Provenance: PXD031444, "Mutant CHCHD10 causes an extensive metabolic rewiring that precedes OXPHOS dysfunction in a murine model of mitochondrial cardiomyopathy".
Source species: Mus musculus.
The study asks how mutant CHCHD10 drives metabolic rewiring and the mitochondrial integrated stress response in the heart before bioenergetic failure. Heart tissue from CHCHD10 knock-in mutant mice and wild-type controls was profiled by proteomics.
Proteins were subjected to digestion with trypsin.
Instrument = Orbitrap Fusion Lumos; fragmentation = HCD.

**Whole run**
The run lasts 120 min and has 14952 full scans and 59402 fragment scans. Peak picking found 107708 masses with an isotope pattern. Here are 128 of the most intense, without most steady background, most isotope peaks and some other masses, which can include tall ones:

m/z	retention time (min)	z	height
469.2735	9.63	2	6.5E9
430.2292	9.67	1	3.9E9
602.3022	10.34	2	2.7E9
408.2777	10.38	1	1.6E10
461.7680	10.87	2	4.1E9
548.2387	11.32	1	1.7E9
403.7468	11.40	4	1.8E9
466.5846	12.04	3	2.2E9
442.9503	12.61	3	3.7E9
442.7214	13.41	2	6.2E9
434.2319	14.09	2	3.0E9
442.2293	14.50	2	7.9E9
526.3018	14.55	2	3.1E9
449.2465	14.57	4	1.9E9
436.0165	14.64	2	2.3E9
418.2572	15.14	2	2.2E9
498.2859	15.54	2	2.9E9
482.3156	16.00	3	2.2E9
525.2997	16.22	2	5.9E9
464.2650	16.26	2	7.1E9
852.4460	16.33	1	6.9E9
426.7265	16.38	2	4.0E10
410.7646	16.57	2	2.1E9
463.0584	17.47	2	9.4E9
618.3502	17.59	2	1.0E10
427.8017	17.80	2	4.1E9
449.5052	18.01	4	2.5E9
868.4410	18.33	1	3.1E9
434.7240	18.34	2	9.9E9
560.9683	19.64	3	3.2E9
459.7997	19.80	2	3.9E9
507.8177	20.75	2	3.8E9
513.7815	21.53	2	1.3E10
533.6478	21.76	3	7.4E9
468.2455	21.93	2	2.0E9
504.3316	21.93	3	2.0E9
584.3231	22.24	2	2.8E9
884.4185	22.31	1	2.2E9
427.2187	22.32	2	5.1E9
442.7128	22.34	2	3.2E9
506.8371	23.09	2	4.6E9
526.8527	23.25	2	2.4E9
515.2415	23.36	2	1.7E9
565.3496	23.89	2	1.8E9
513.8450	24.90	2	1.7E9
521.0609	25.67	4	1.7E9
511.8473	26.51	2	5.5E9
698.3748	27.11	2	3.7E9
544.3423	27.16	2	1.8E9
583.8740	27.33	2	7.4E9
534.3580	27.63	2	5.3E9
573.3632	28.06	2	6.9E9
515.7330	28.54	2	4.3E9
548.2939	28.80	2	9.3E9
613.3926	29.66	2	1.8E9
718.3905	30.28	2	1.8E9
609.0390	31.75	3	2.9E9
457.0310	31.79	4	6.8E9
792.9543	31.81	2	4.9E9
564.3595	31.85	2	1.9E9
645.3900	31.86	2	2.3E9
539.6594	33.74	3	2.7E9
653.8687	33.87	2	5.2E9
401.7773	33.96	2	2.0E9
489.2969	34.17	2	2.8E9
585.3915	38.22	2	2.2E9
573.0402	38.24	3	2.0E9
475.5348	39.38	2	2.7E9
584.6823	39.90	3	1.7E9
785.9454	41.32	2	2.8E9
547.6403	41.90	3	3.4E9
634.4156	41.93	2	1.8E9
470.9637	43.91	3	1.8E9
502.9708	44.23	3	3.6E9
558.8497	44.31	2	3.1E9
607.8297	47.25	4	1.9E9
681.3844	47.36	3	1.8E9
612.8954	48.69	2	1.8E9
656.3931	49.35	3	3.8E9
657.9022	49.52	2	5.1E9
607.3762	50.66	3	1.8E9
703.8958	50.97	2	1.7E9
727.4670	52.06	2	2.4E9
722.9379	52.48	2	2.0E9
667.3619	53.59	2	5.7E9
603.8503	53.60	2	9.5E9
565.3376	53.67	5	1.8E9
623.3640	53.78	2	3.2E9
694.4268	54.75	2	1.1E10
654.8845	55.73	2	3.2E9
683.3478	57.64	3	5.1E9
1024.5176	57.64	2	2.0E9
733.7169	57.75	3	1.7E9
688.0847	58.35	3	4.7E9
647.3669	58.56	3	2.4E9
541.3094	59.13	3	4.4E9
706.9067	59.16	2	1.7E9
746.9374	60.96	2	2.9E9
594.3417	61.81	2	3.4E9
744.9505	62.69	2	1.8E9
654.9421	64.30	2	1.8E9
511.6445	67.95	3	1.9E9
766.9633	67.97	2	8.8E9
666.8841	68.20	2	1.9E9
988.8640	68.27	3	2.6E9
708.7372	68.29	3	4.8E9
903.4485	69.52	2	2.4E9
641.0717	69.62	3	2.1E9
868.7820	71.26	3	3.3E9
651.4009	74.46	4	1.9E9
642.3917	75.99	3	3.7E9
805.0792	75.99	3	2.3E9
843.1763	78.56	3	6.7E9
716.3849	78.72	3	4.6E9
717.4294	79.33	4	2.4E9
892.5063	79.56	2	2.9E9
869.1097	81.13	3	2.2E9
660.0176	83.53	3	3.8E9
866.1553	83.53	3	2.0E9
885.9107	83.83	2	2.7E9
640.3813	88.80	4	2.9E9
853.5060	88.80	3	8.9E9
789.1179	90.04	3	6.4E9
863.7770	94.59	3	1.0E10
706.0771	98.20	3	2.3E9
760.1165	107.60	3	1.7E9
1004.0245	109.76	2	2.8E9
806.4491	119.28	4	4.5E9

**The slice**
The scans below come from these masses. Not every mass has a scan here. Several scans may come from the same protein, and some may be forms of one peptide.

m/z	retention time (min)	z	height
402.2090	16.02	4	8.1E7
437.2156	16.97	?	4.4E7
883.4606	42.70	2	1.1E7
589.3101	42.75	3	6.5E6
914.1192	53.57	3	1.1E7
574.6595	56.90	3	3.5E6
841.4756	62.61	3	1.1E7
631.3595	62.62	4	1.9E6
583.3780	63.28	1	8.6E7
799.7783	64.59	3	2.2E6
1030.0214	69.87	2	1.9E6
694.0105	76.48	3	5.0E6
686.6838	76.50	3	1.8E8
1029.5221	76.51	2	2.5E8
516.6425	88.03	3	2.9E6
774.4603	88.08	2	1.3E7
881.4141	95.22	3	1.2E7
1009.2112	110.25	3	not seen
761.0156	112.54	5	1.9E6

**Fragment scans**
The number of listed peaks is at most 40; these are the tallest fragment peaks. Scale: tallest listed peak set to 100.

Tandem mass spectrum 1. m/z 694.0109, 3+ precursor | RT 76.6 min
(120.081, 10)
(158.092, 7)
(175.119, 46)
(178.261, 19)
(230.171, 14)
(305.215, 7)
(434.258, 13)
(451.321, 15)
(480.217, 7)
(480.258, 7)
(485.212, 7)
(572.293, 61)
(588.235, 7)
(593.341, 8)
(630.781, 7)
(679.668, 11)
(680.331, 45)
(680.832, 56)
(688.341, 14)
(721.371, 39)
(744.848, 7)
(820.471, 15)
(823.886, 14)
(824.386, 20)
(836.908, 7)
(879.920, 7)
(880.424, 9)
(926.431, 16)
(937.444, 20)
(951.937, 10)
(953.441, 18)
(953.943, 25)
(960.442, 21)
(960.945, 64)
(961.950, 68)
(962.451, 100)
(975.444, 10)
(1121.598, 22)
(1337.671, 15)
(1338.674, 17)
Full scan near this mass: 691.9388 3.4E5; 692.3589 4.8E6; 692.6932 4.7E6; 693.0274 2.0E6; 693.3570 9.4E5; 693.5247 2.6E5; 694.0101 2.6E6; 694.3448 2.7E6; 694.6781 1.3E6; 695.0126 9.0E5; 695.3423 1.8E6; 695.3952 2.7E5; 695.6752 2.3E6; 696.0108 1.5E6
Suggested sequence: (tmtpro)-ETADTDTAEQVIASFR and a sodium ion in place of a proton (+21.982 Da), position not fixed by the fragments
Certainty: 40%
Labelled peaks:
| m/z | ion |
|---|---|
| 120.081 | F immonium |
| 158.092 | y1-NH3+ |
| 175.119 | y1+ |
| 305.215 | whole tag |
| 434.258 | b1+ |
| 480.258 | y4+ |
| 572.293 | y10++ |
| 593.341 | y5+ |
| 680.331 | y12++ |
| 680.832 | y12++ 13C |
| 688.341 | precursor-NH3+++ |
| 721.371 | b4+ |
| 820.471 | y7+ |
| 823.886 | y15++ |
| 824.386 | y15++ 13C |
| 937.444 | b6+ |

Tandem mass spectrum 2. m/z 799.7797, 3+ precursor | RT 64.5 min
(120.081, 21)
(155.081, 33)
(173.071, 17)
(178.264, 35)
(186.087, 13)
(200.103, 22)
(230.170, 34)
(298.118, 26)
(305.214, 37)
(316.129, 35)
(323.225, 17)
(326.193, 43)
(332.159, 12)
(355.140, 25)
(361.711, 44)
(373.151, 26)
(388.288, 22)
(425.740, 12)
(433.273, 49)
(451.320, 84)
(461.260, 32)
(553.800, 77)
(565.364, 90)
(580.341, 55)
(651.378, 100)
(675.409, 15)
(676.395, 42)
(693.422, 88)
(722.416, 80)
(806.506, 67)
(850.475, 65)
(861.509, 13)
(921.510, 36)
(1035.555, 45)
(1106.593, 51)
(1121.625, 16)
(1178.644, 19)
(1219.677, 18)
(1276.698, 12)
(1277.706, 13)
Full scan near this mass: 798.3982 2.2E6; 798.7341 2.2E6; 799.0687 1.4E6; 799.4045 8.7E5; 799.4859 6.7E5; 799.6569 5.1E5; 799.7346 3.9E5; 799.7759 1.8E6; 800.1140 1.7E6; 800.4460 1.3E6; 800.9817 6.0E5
Suggested sequence: (tmtpro)-QFAAQANAIGPW(diox)IQNK(tmtpro)
Certainty: 90%
Labelled peaks:
| m/z | ion |
|---|---|
| 120.081 | F immonium |
| 155.081 | internal GP |
| 186.087 | internal AN |
| 200.103 | internal AQ |
| 305.214 | whole tag |
| 316.129 | internal PW(diox) |
| 332.159 | internal W(diox)I |
| 373.151 | internal GPW(diox) |
| 433.273 | b1+ |
| 451.320 | y1+ |
| 565.364 | y2+ |
| 580.341 | b2+ |
| 651.378 | b3+ |
| 675.409 | y3-H2O+ |
| 676.395 | y3-NH3+ |
| 693.422 | y3+ |
| 722.416 | b4+ |
| 806.506 | y4+ |
| 850.475 | b5+ |
| 921.510 | b6+ |
| 1035.555 | b7+ |
| 1106.593 | b8+ |
| 1121.625 | y6+ |
| 1178.644 | y7+ |
| 1219.677 | b9+ |
| 1276.698 | b10+ |
| 1277.706 | b10+ 13C |

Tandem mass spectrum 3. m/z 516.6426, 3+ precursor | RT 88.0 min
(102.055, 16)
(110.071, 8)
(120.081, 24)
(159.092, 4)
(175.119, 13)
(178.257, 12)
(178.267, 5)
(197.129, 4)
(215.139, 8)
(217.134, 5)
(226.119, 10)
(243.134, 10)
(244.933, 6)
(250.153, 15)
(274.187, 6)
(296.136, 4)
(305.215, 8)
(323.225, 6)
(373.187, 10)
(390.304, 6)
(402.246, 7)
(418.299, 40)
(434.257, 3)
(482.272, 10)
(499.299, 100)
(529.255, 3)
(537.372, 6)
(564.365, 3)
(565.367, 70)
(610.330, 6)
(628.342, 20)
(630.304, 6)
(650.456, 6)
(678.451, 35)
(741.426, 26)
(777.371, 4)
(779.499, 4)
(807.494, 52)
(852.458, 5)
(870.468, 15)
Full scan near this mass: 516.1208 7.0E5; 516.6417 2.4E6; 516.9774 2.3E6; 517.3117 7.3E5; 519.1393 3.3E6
Suggested sequence: (tmtpro)-LFLELEPQVR
Certainty: 99%
Labelled peaks:
| m/z | ion |
|---|---|
| 102.055 | E immonium |
| 120.081 | F immonium |
| 175.119 | y1+ |
| 215.139 | internal LE-CO |
| 226.119 | internal PQ |
| 243.134 | internal LE |
| 250.153 | y4++ |
| 274.187 | y2+ |
| 305.215 | whole tag |
| 390.304 | a1+ |
| 402.246 | y3+ |
| 418.299 | b1+ |
| 482.272 | y4-NH3+ |
| 499.299 | y4+ |
| 537.372 | a2+ |
| 565.367 | b2+ |
| 610.330 | y5-H2O+ |
| 628.342 | y5+ |
| 650.456 | a3+ |
| 678.451 | b3+ |
| 741.426 | y6+ |
| 779.499 | a4+ |
| 807.494 | b4+ |
| 852.458 | y7-H2O+ |
| 870.468 | y7+ |

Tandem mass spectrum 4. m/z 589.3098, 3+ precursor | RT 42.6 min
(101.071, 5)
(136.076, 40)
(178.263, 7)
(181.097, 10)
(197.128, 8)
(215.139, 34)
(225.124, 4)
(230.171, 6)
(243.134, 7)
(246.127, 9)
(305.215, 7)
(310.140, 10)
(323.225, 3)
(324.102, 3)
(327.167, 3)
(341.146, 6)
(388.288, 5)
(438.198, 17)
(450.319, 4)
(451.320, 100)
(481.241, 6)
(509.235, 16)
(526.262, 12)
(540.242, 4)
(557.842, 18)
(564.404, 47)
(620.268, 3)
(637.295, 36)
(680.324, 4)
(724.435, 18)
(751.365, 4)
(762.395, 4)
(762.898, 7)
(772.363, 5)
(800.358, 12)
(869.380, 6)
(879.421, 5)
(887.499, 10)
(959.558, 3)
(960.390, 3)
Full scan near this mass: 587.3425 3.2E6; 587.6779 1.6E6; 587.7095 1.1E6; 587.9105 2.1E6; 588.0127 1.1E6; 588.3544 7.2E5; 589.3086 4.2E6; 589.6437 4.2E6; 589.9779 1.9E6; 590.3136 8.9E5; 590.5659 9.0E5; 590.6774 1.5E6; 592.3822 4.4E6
Suggested sequence: ELPPDQAQYC(cam)IK(tmtpro)
Certainty: 99%
Labelled peaks:
| m/z | ion |
|---|---|
| 101.071 | Q immonium |
| 136.076 | Y immonium |
| 215.139 | a2+ |
| 225.124 | b2-H2O+ |
| 243.134 | b2+ |
| 305.215 | whole tag |
| 310.140 | internal PPD |
| 324.102 | internal YC(cam) |
| 341.146 | internal PDQ |
| 438.198 | internal PPDQ |
| 451.320 | y1+ |
| 509.235 | internal PPDQA |
| 540.242 | internal PDQAQ |
| 564.404 | y2+ |
| 637.295 | internal PPDQAQ |
| 680.324 | b6+ |
| 724.435 | y3+ |
| 751.365 | b7+ |
| 762.395 | y10++ |
| 879.421 | b8+ |
| 887.499 | y4+ |

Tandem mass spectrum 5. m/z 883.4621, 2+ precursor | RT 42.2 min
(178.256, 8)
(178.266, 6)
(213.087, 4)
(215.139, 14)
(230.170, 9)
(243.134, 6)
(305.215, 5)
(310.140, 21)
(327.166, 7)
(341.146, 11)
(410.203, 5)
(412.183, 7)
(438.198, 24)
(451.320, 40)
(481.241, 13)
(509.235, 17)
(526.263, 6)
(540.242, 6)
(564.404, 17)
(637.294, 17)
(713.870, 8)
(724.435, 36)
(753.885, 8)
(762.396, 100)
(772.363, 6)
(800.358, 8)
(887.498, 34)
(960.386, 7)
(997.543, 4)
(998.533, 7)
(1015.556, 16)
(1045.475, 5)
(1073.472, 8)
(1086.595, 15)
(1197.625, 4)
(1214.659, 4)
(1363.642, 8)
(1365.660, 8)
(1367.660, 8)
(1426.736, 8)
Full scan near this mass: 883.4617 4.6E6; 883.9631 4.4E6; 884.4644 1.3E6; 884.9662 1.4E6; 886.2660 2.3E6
Same neutral mass as scan 4, at another charge and at about the same time. Recurring here: that scan's b2+, y1+, y2+, y3+, y4+ and y10++.
Suggested sequence: ELPPDQAQYC(cam)IK(tmtpro)
Certainty: 99%
Labelled peaks:
| m/z | ion |
|---|---|
| 213.087 | internal PD |
| 215.139 | a2+ |
| 243.134 | b2+ |
| 305.215 | whole tag |
| 310.140 | internal PPD |
| 341.146 | internal PDQ |
| 412.183 | internal PDQA |
| 438.198 | internal PPDQ |
| 451.320 | y1+ |
| 509.235 | internal PPDQA |
| 540.242 | internal PDQAQ |
| 564.404 | y2+ |
| 637.294 | internal PPDQAQ |
| 713.870 | y9++ |
| 724.435 | y3+ |
| 753.885 | y10-NH3++ |
| 762.396 | y10++ |
| 887.498 | y4+ |
| 998.533 | y5-NH3+ |
| 1015.556 | y5+ |
| 1086.595 | y6+ |
| 1197.625 | y7-NH3+ |
| 1214.659 | y7+ |
| 1426.736 | y9+ |

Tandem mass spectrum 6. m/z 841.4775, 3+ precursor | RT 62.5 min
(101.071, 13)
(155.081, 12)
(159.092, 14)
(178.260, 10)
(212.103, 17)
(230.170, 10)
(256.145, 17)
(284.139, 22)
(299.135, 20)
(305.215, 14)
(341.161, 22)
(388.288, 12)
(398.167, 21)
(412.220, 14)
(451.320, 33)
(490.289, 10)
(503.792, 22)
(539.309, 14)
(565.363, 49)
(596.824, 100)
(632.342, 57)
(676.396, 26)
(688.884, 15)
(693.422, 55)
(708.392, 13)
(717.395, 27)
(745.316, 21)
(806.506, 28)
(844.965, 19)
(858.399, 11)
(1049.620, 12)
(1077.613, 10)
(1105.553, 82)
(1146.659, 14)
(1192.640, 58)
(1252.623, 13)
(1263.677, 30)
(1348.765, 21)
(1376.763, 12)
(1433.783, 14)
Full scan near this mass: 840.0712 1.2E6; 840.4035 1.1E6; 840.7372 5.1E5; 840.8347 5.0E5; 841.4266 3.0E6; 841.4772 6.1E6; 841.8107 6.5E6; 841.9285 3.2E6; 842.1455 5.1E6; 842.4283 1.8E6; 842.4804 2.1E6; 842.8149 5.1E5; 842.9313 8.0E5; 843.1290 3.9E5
Against scan 2, the neutral mass is about 125.09 Da heavier. The peaks in common include that scan's y1+, y2+, y3+ and y4+.
Suggested sequence: (tmtpro)-RQFAAQAN(deam)AIGPWIQNK(tmtpro)
Certainty: 99%
Labelled peaks:
| m/z | ion |
|---|---|
| 101.071 | Q immonium |
| 155.081 | internal GP |
| 159.092 | W immonium |
| 256.145 | internal PW-CO |
| 284.139 | internal PW |
| 305.215 | whole tag |
| 341.161 | internal GPW |
| 451.320 | y1+ |
| 503.792 | b6++ |
| 539.309 | b7++ |
| 565.363 | y2+ |
| 596.824 | b8++ |
| 632.342 | b9++ |
| 676.396 | y3-NH3+ |
| 688.884 | b10++ |
| 693.422 | y3+ |
| 708.392 | b11-H2O++ |
| 717.395 | b11++ |
| 806.506 | y4+ |
| 1049.620 | a7+ |
| 1077.613 | b7+ |
| 1146.659 | y7+ |
| 1192.640 | b8+ |
| 1263.677 | b9+ |
| 1348.765 | a10+ |
| 1376.763 | b10+ |
| 1433.783 | b11+ |

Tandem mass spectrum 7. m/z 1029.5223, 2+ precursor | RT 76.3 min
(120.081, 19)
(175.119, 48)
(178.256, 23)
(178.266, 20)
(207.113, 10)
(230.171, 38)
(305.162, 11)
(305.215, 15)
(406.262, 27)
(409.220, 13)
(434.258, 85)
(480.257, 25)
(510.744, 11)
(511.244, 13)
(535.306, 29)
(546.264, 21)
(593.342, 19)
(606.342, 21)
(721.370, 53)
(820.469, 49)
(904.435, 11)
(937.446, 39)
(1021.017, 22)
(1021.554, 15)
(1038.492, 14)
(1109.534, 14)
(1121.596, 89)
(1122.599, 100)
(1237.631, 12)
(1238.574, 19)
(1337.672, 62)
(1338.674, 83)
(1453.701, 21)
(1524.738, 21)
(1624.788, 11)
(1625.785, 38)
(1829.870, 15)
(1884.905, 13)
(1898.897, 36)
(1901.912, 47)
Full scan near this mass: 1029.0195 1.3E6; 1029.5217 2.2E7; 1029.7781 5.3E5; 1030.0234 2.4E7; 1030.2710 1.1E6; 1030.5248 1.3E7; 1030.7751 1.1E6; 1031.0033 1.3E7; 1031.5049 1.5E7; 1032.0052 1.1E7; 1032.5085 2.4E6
Suggested sequence: (tmtpro)-ETADTDTAEQVIASFR
Certainty: 99%
Labelled peaks:
| m/z | ion |
|---|---|
| 120.081 | F immonium |
| 175.119 | y1+ |
| 305.162 | y2-NH3+ |
| 305.215 | whole tag |
| 406.262 | a1+ |
| 409.220 | y3+ |
| 434.258 | b1+ |
| 480.257 | y4+ |
| 535.306 | b2+ |
| 593.342 | y5+ |
| 606.342 | b3+ |
| 721.370 | b4+ |
| 820.469 | y7+ |
| 937.446 | b6+ |
| 1021.017 | precursor-NH3++ |
| 1038.492 | b7+ |
| 1109.534 | b8+ |
| 1121.596 | y10+ |
| 1122.599 | y10+ 13C |
| 1238.574 | b9+ |
| 1337.672 | y12+ |
| 1338.674 | y12+ 13C |
| 1624.788 | y15+ |

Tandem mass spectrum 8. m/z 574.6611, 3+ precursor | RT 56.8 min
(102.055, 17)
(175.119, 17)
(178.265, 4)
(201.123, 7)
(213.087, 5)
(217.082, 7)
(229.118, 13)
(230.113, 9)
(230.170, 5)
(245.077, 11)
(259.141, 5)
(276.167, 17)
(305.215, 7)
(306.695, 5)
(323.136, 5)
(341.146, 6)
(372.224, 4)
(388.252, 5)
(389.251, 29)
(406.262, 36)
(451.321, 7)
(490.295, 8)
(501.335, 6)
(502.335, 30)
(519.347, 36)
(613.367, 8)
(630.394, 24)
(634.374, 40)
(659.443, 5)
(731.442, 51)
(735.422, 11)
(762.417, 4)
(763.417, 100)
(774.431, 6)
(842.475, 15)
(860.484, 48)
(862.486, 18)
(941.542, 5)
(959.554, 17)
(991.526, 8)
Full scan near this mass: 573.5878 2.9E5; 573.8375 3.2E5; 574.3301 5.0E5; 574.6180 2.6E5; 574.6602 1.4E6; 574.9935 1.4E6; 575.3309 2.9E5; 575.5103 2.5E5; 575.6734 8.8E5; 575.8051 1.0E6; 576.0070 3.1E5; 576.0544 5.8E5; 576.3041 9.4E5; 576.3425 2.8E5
Suggested sequence: (tmtpro)-TIN(deam)EVETQILTR
Certainty: 99%
Labelled peaks:
| m/z | ion |
|---|---|
| 102.055 | E immonium |
| 175.119 | y1+ |
| 201.123 | internal IN(deam)-CO |
| 217.082 | internal N(deam)E-CO |
| 229.118 | internal IN(deam) |
| 230.113 | internal TQ |
| 245.077 | internal N(deam)E |
| 259.141 | y2-NH3+ |
| 276.167 | y2+ |
| 305.215 | whole tag |
| 306.695 | y5-H2O++ |
| 372.224 | y3-NH3+ |
| 389.251 | y3+ |
| 406.262 | b1+ |
| 501.335 | b2-H2O+ |
| 502.335 | y4+ |
| 519.347 | b2+ |
| 613.367 | y5-NH3+ |
| 630.394 | y5+ |
| 634.374 | b3+ |
| 731.442 | y6+ |
| 735.422 | a4+ |
| 763.417 | b4+ |
| 842.475 | y7-H2O+ |
| 860.484 | y7+ |
| 862.486 | b5+ |
| 941.542 | y8-H2O+ |
| 959.554 | y8+ |
| 991.526 | b6+ |

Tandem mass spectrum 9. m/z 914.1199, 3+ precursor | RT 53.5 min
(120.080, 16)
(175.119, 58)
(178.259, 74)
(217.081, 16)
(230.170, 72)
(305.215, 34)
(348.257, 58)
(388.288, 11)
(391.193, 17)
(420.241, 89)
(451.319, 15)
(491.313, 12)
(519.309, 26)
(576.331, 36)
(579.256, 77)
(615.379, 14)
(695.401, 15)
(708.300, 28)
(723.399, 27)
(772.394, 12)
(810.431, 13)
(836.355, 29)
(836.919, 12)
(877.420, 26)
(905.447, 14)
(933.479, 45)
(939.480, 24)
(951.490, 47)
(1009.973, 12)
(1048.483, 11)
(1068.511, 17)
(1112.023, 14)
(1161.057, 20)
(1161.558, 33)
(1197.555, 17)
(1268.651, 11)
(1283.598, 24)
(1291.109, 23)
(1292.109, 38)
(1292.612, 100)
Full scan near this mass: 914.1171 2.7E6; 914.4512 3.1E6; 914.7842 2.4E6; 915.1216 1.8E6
Suggested sequence: (tmtpro)-DVGFSEEEFQK(tmtpro)QEGMSER
Certainty: 99%
Labelled peaks:
| m/z | ion |
|---|---|
| 120.080 | F immonium |
| 175.119 | y1+ |
| 217.081 | internal SE |
| 305.215 | whole tag |
| 391.193 | y3+ |
| 420.241 | b1+ |
| 491.313 | a2+ |
| 519.309 | b2+ |
| 576.331 | b3+ |
| 579.256 | y5+ |
| 695.401 | a4+ |
| 708.300 | y6+ |
| 723.399 | b4+ |
| 772.394 | y10++ |
| 810.431 | b5+ |
| 836.355 | y7+ |
| 836.919 | y11++ |
| 939.480 | b6+ |
| 1068.511 | b7+ |
| 1161.057 | y17++ |
| 1161.558 | y17++ 13C |
| 1197.555 | b8+ |
| 1268.651 | y8+ |

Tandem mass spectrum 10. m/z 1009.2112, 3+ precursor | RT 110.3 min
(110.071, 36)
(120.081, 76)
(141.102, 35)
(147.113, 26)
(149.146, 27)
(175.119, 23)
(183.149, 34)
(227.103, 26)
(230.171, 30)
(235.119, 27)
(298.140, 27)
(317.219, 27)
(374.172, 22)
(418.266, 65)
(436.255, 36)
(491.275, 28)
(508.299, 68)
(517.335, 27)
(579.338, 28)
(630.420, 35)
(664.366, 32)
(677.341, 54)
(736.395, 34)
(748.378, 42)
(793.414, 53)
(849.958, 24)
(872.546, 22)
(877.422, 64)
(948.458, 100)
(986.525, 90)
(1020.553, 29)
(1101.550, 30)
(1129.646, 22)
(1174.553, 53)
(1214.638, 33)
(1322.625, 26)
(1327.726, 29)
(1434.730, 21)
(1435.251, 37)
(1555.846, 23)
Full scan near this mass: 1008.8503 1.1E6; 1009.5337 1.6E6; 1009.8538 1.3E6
Suggested sequence: (tmtpro)-MLDEMK(tmtpro)DNLLLDMYLAPHVR
Certainty: 99%
Labelled peaks:
| m/z | ion |
|---|---|
| 110.071 | H immonium |
| 175.119 | y1+ |
| 436.255 | b1+ |
| 491.275 | y4-NH3+ |
| 508.299 | y4+ |
| 579.338 | y5+ |
| 664.366 | b3+ |
| 736.395 | b7++ |
| 793.414 | b4+ |
| 849.958 | b9++ |
| 986.525 | y8+ |
| 1020.553 | b12++ |
| 1101.550 | y9+ |
| 1214.638 | y10+ |
| 1327.726 | y11+ |

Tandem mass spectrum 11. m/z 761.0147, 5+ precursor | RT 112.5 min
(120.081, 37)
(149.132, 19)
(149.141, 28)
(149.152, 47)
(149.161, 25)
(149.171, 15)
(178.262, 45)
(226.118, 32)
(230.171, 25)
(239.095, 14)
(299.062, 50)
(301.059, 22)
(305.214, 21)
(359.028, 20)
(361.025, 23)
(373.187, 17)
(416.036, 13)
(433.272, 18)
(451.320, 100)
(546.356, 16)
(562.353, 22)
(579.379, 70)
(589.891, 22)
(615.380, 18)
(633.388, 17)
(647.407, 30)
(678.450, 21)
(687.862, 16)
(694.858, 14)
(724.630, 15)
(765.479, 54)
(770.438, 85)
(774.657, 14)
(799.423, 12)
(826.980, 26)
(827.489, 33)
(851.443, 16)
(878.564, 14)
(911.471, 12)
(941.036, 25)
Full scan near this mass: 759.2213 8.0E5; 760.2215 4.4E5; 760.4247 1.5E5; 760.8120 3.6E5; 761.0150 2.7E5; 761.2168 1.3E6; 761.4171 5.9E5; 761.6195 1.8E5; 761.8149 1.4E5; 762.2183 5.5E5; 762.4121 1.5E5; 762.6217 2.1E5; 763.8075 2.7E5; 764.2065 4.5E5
Suggested sequence: unknown

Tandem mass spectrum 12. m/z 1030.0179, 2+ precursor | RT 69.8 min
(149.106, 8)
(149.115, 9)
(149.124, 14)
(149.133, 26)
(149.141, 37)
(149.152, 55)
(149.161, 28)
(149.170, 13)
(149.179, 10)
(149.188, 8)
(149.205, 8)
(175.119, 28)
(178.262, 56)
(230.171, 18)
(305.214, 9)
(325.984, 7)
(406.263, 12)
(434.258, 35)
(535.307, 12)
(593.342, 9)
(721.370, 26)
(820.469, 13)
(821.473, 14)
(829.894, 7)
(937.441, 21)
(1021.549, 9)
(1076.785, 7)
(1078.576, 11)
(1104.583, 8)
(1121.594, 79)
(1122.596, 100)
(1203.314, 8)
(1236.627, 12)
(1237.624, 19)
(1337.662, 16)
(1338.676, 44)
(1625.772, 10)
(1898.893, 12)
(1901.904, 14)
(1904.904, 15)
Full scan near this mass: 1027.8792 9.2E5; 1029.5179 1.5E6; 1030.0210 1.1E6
Suggested sequence: (tmtpro)-ETADTDTAEQVIASFR at M+1
Certainty: 85%
Labelled peaks:
| m/z | ion |
|---|---|
| 175.119 | y1+ |
| 305.214 | whole tag |
| 406.263 | a1+ |
| 434.258 | b1+ |
| 535.307 | b2+ |
| 593.342 | y5+ |
| 721.370 | b4+ |
| 820.469 | y7+ |
| 821.473 | y7+ 13C |
| 937.441 | b6+ |
| 1104.583 | y10-NH3+ |
| 1121.594 | y10+ |
| 1122.596 | y10+ 13C |
| 1236.627 | y11+ |
| 1237.624 | y11+ 13C |
| 1337.662 | y12+ |
| 1338.676 | y12+ 13C |

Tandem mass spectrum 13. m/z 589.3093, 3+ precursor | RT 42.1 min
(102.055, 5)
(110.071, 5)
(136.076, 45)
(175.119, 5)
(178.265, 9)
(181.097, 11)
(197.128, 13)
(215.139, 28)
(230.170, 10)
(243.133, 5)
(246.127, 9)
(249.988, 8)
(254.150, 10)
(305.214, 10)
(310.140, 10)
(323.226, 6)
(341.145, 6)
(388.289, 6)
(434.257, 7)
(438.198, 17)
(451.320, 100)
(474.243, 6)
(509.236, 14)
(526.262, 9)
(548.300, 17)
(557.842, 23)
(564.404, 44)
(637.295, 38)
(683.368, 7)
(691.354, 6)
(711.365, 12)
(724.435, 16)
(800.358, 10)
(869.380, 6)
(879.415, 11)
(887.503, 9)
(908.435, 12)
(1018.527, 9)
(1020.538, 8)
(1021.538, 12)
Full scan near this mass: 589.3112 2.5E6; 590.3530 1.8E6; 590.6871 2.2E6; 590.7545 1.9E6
The same precursor as scan 4. Recurring here: scan 4's b2+, b8+, y1+, y2+, y3+ and y4+.
Suggested sequence: ELPPDQAQYC(cam)IK(tmtpro)
Certainty: 85%
Labelled peaks:
| m/z | ion |
|---|---|
| 102.055 | a1+ |
| 136.076 | Y immonium |
| 215.139 | a2+ |
| 243.133 | b2+ |
| 305.214 | whole tag |
| 310.140 | internal PPD |
| 341.145 | internal PDQ |
| 438.198 | internal PPDQ |
| 451.320 | y1+ |
| 509.236 | internal PPDQA |
| 564.404 | y2+ |
| 637.295 | internal PPDQAQ |
| 724.435 | y3+ |
| 879.415 | b8+ |
| 887.503 | y4+ |

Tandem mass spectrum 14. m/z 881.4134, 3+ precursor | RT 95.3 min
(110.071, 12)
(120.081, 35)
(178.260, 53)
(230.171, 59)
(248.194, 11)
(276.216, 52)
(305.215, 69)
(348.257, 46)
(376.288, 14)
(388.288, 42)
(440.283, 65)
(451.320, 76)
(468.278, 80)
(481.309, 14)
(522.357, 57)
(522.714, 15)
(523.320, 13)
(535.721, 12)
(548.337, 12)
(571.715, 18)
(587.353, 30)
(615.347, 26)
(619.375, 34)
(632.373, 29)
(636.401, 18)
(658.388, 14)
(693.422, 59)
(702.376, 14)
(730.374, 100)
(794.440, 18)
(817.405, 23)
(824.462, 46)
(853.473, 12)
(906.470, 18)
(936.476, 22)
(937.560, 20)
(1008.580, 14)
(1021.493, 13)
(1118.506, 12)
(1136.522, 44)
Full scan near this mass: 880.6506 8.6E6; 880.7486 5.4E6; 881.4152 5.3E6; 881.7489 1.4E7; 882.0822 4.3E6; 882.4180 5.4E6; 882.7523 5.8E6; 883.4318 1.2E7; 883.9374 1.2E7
Suggested sequence: unassigned

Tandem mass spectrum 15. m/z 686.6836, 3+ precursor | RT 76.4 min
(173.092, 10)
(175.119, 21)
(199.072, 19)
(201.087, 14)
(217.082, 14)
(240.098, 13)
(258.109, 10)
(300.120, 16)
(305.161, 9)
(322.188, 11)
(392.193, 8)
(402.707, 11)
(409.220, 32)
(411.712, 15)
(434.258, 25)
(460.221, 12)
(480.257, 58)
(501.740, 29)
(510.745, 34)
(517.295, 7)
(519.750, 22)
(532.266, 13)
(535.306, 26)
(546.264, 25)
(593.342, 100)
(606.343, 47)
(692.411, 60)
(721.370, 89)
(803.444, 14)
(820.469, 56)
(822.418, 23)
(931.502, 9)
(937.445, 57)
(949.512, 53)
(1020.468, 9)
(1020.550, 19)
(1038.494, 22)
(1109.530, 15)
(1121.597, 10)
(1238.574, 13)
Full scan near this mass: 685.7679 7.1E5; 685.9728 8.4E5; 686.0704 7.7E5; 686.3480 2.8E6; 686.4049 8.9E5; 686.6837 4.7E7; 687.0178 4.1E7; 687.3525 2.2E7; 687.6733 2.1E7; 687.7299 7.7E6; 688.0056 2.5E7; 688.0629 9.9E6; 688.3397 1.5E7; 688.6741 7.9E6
The same neutral mass as scan 7, in a different charge state and at about the same time. The peaks in common include scan 7's b8+, b9+, y1+, y3+, y4+, y5+, y7+ and y10+.
Suggested sequence: (tmtpro)-ETADTDTAEQVIASFR
Certainty: 99%
Labelled peaks:
| m/z | ion |
|---|---|
| 173.092 | internal TA |
| 175.119 | y1+ |
| 199.072 | internal DT-H2O |
| 201.087 | internal AE |
| 217.082 | internal DT |
| 240.098 | internal EQ-H2O |
| 258.109 | internal EQ |
| 305.161 | y2-NH3+ |
| 322.188 | y2+ |
| 392.193 | y3-NH3+ |
| 409.220 | y3+ |
| 434.258 | b1+ |
| 480.257 | y4+ |
| 517.295 | b2-H2O+ |
| 535.306 | b2+ |
| 593.342 | y5+ |
| 606.343 | b3+ |
| 692.411 | y6+ |
| 721.370 | b4+ |
| 803.444 | y7-NH3+ |
| 820.469 | y7+ |
| 822.418 | b5+ |
| 931.502 | y8-H2O+ |
| 937.445 | b6+ |
| 949.512 | y8+ |
| 1020.550 | y9+ |
| 1038.494 | b7+ |
| 1109.530 | b8+ |
| 1121.597 | y10+ |
| 1238.574 | b9+ |

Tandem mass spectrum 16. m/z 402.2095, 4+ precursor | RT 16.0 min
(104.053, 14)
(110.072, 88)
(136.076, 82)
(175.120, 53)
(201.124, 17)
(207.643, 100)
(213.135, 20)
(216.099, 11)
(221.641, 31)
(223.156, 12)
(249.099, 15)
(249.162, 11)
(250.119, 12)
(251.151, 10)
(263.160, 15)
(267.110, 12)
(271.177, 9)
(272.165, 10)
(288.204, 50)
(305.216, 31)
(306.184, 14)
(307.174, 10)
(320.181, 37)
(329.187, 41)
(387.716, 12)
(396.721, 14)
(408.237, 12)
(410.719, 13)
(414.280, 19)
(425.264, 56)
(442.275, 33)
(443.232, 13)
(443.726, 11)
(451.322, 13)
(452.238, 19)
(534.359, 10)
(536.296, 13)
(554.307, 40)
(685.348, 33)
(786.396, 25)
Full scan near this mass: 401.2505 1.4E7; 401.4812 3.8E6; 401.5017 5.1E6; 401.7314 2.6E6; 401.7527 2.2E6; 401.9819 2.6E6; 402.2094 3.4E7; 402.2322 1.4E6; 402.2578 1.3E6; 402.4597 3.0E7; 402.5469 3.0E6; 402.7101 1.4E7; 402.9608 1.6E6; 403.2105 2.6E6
Suggested sequence: (tmtpro)-HTNYTMEHIR
Certainty: 50%
Not ruled out: (tmtpro)-HTNYTMEHLR (prob. 50%)
The I/L forms fit the peaks equally well.
Labelled peaks, assuming the first:
| m/z | ion |
|---|---|
| 104.053 | M immonium |
| 110.072 | H immonium |
| 136.076 | Y immonium |
| 175.120 | y1+ |
| 213.135 | y3++ |
| 216.099 | internal TN |
| 221.641 | b1++ |
| 223.156 | internal HI-CO |
| 249.099 | internal EH-H2O |
| 251.151 | internal HI |
| 263.160 | b2-H2O++ |
| 267.110 | internal EH |
| 271.177 | y2-NH3+ |
| 272.165 | b2++ |
| 288.204 | y2+ |
| 305.216 | whole tag |
| 320.181 | b3-H2O++ |
| 329.187 | b3++ |
| 408.237 | y3-NH3+ |
| 410.719 | b4++ |
| 414.280 | a1+ |
| 425.264 | y3+ |
| 442.275 | b1+ |
| 452.238 | b5-H2O++ |
| 536.296 | y4-H2O+ |
| 554.307 | y4+ |
| 685.348 | y5+ |
| 786.396 | y6+ |

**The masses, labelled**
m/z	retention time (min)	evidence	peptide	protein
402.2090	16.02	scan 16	(tmtpro)-HTNYTMEHIR (I or L uncertain)	Actn2 (or a close relative)
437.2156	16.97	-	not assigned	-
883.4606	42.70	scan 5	ELPPDQAQYC(cam)IK(tmtpro)	Actn2
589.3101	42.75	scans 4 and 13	ELPPDQAQYC(cam)IK(tmtpro)	Actn2
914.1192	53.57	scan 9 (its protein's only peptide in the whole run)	(tmtpro)-DVGFSEEEFQK(tmtpro)QEGMSER	Rilpl1 (rests on one peptide)
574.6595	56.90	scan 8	(tmtpro)-TIN(deam)EVETQILTR	Actn2
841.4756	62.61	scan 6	(tmtpro)-RQFAAQAN(deam)AIGPWIQNK(tmtpro)	Actn2
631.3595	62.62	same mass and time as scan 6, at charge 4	(tmtpro)-RQFAAQAN(deam)AIGPWIQNK(tmtpro)	Actn2
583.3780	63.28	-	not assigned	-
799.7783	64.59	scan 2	(tmtpro)-QFAAQANAIGPW(diox)IQNK(tmtpro)	Actn2
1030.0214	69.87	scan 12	(tmtpro)-ETADTDTAEQVIASFR at M+1	Actn2
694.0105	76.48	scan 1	(tmtpro)-ETADTDTAEQVIASFR, carrying a sodium ion in place of a proton (+21.982 Da) at an undetermined site (only a guess)	Actn2, if the peptide is right
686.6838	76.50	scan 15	(tmtpro)-ETADTDTAEQVIASFR	Actn2
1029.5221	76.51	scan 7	(tmtpro)-ETADTDTAEQVIASFR	Actn2
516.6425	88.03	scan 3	(tmtpro)-LFLELEPQVR	Gps1
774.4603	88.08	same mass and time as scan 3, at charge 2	(tmtpro)-LFLELEPQVR	Gps1
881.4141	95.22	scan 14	not assigned	-
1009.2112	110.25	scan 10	(tmtpro)-MLDEMK(tmtpro)DNLLLDMYLAPHVR	Gps1
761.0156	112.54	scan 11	not assigned	-

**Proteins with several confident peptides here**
- Scans 2, 4, 5, 6, 7, 8, 12, 13, 15 and 16: 6 peptides of Alpha-actinin-2 (Actn2, Q9JI91). These scans cover residues 640-656, 712-721, 734-745, 821-836 and 853-864 of its 894 residues. 1 of the peptides could also come from a close relative. Scan 1 may belong here too.
- Scans 3 and 10: 2 peptides of COP9 signalosome complex subunit 1 (Gps1, Q99LD4). These scans cover residues 298-307 and 324-343 of its 471 residues.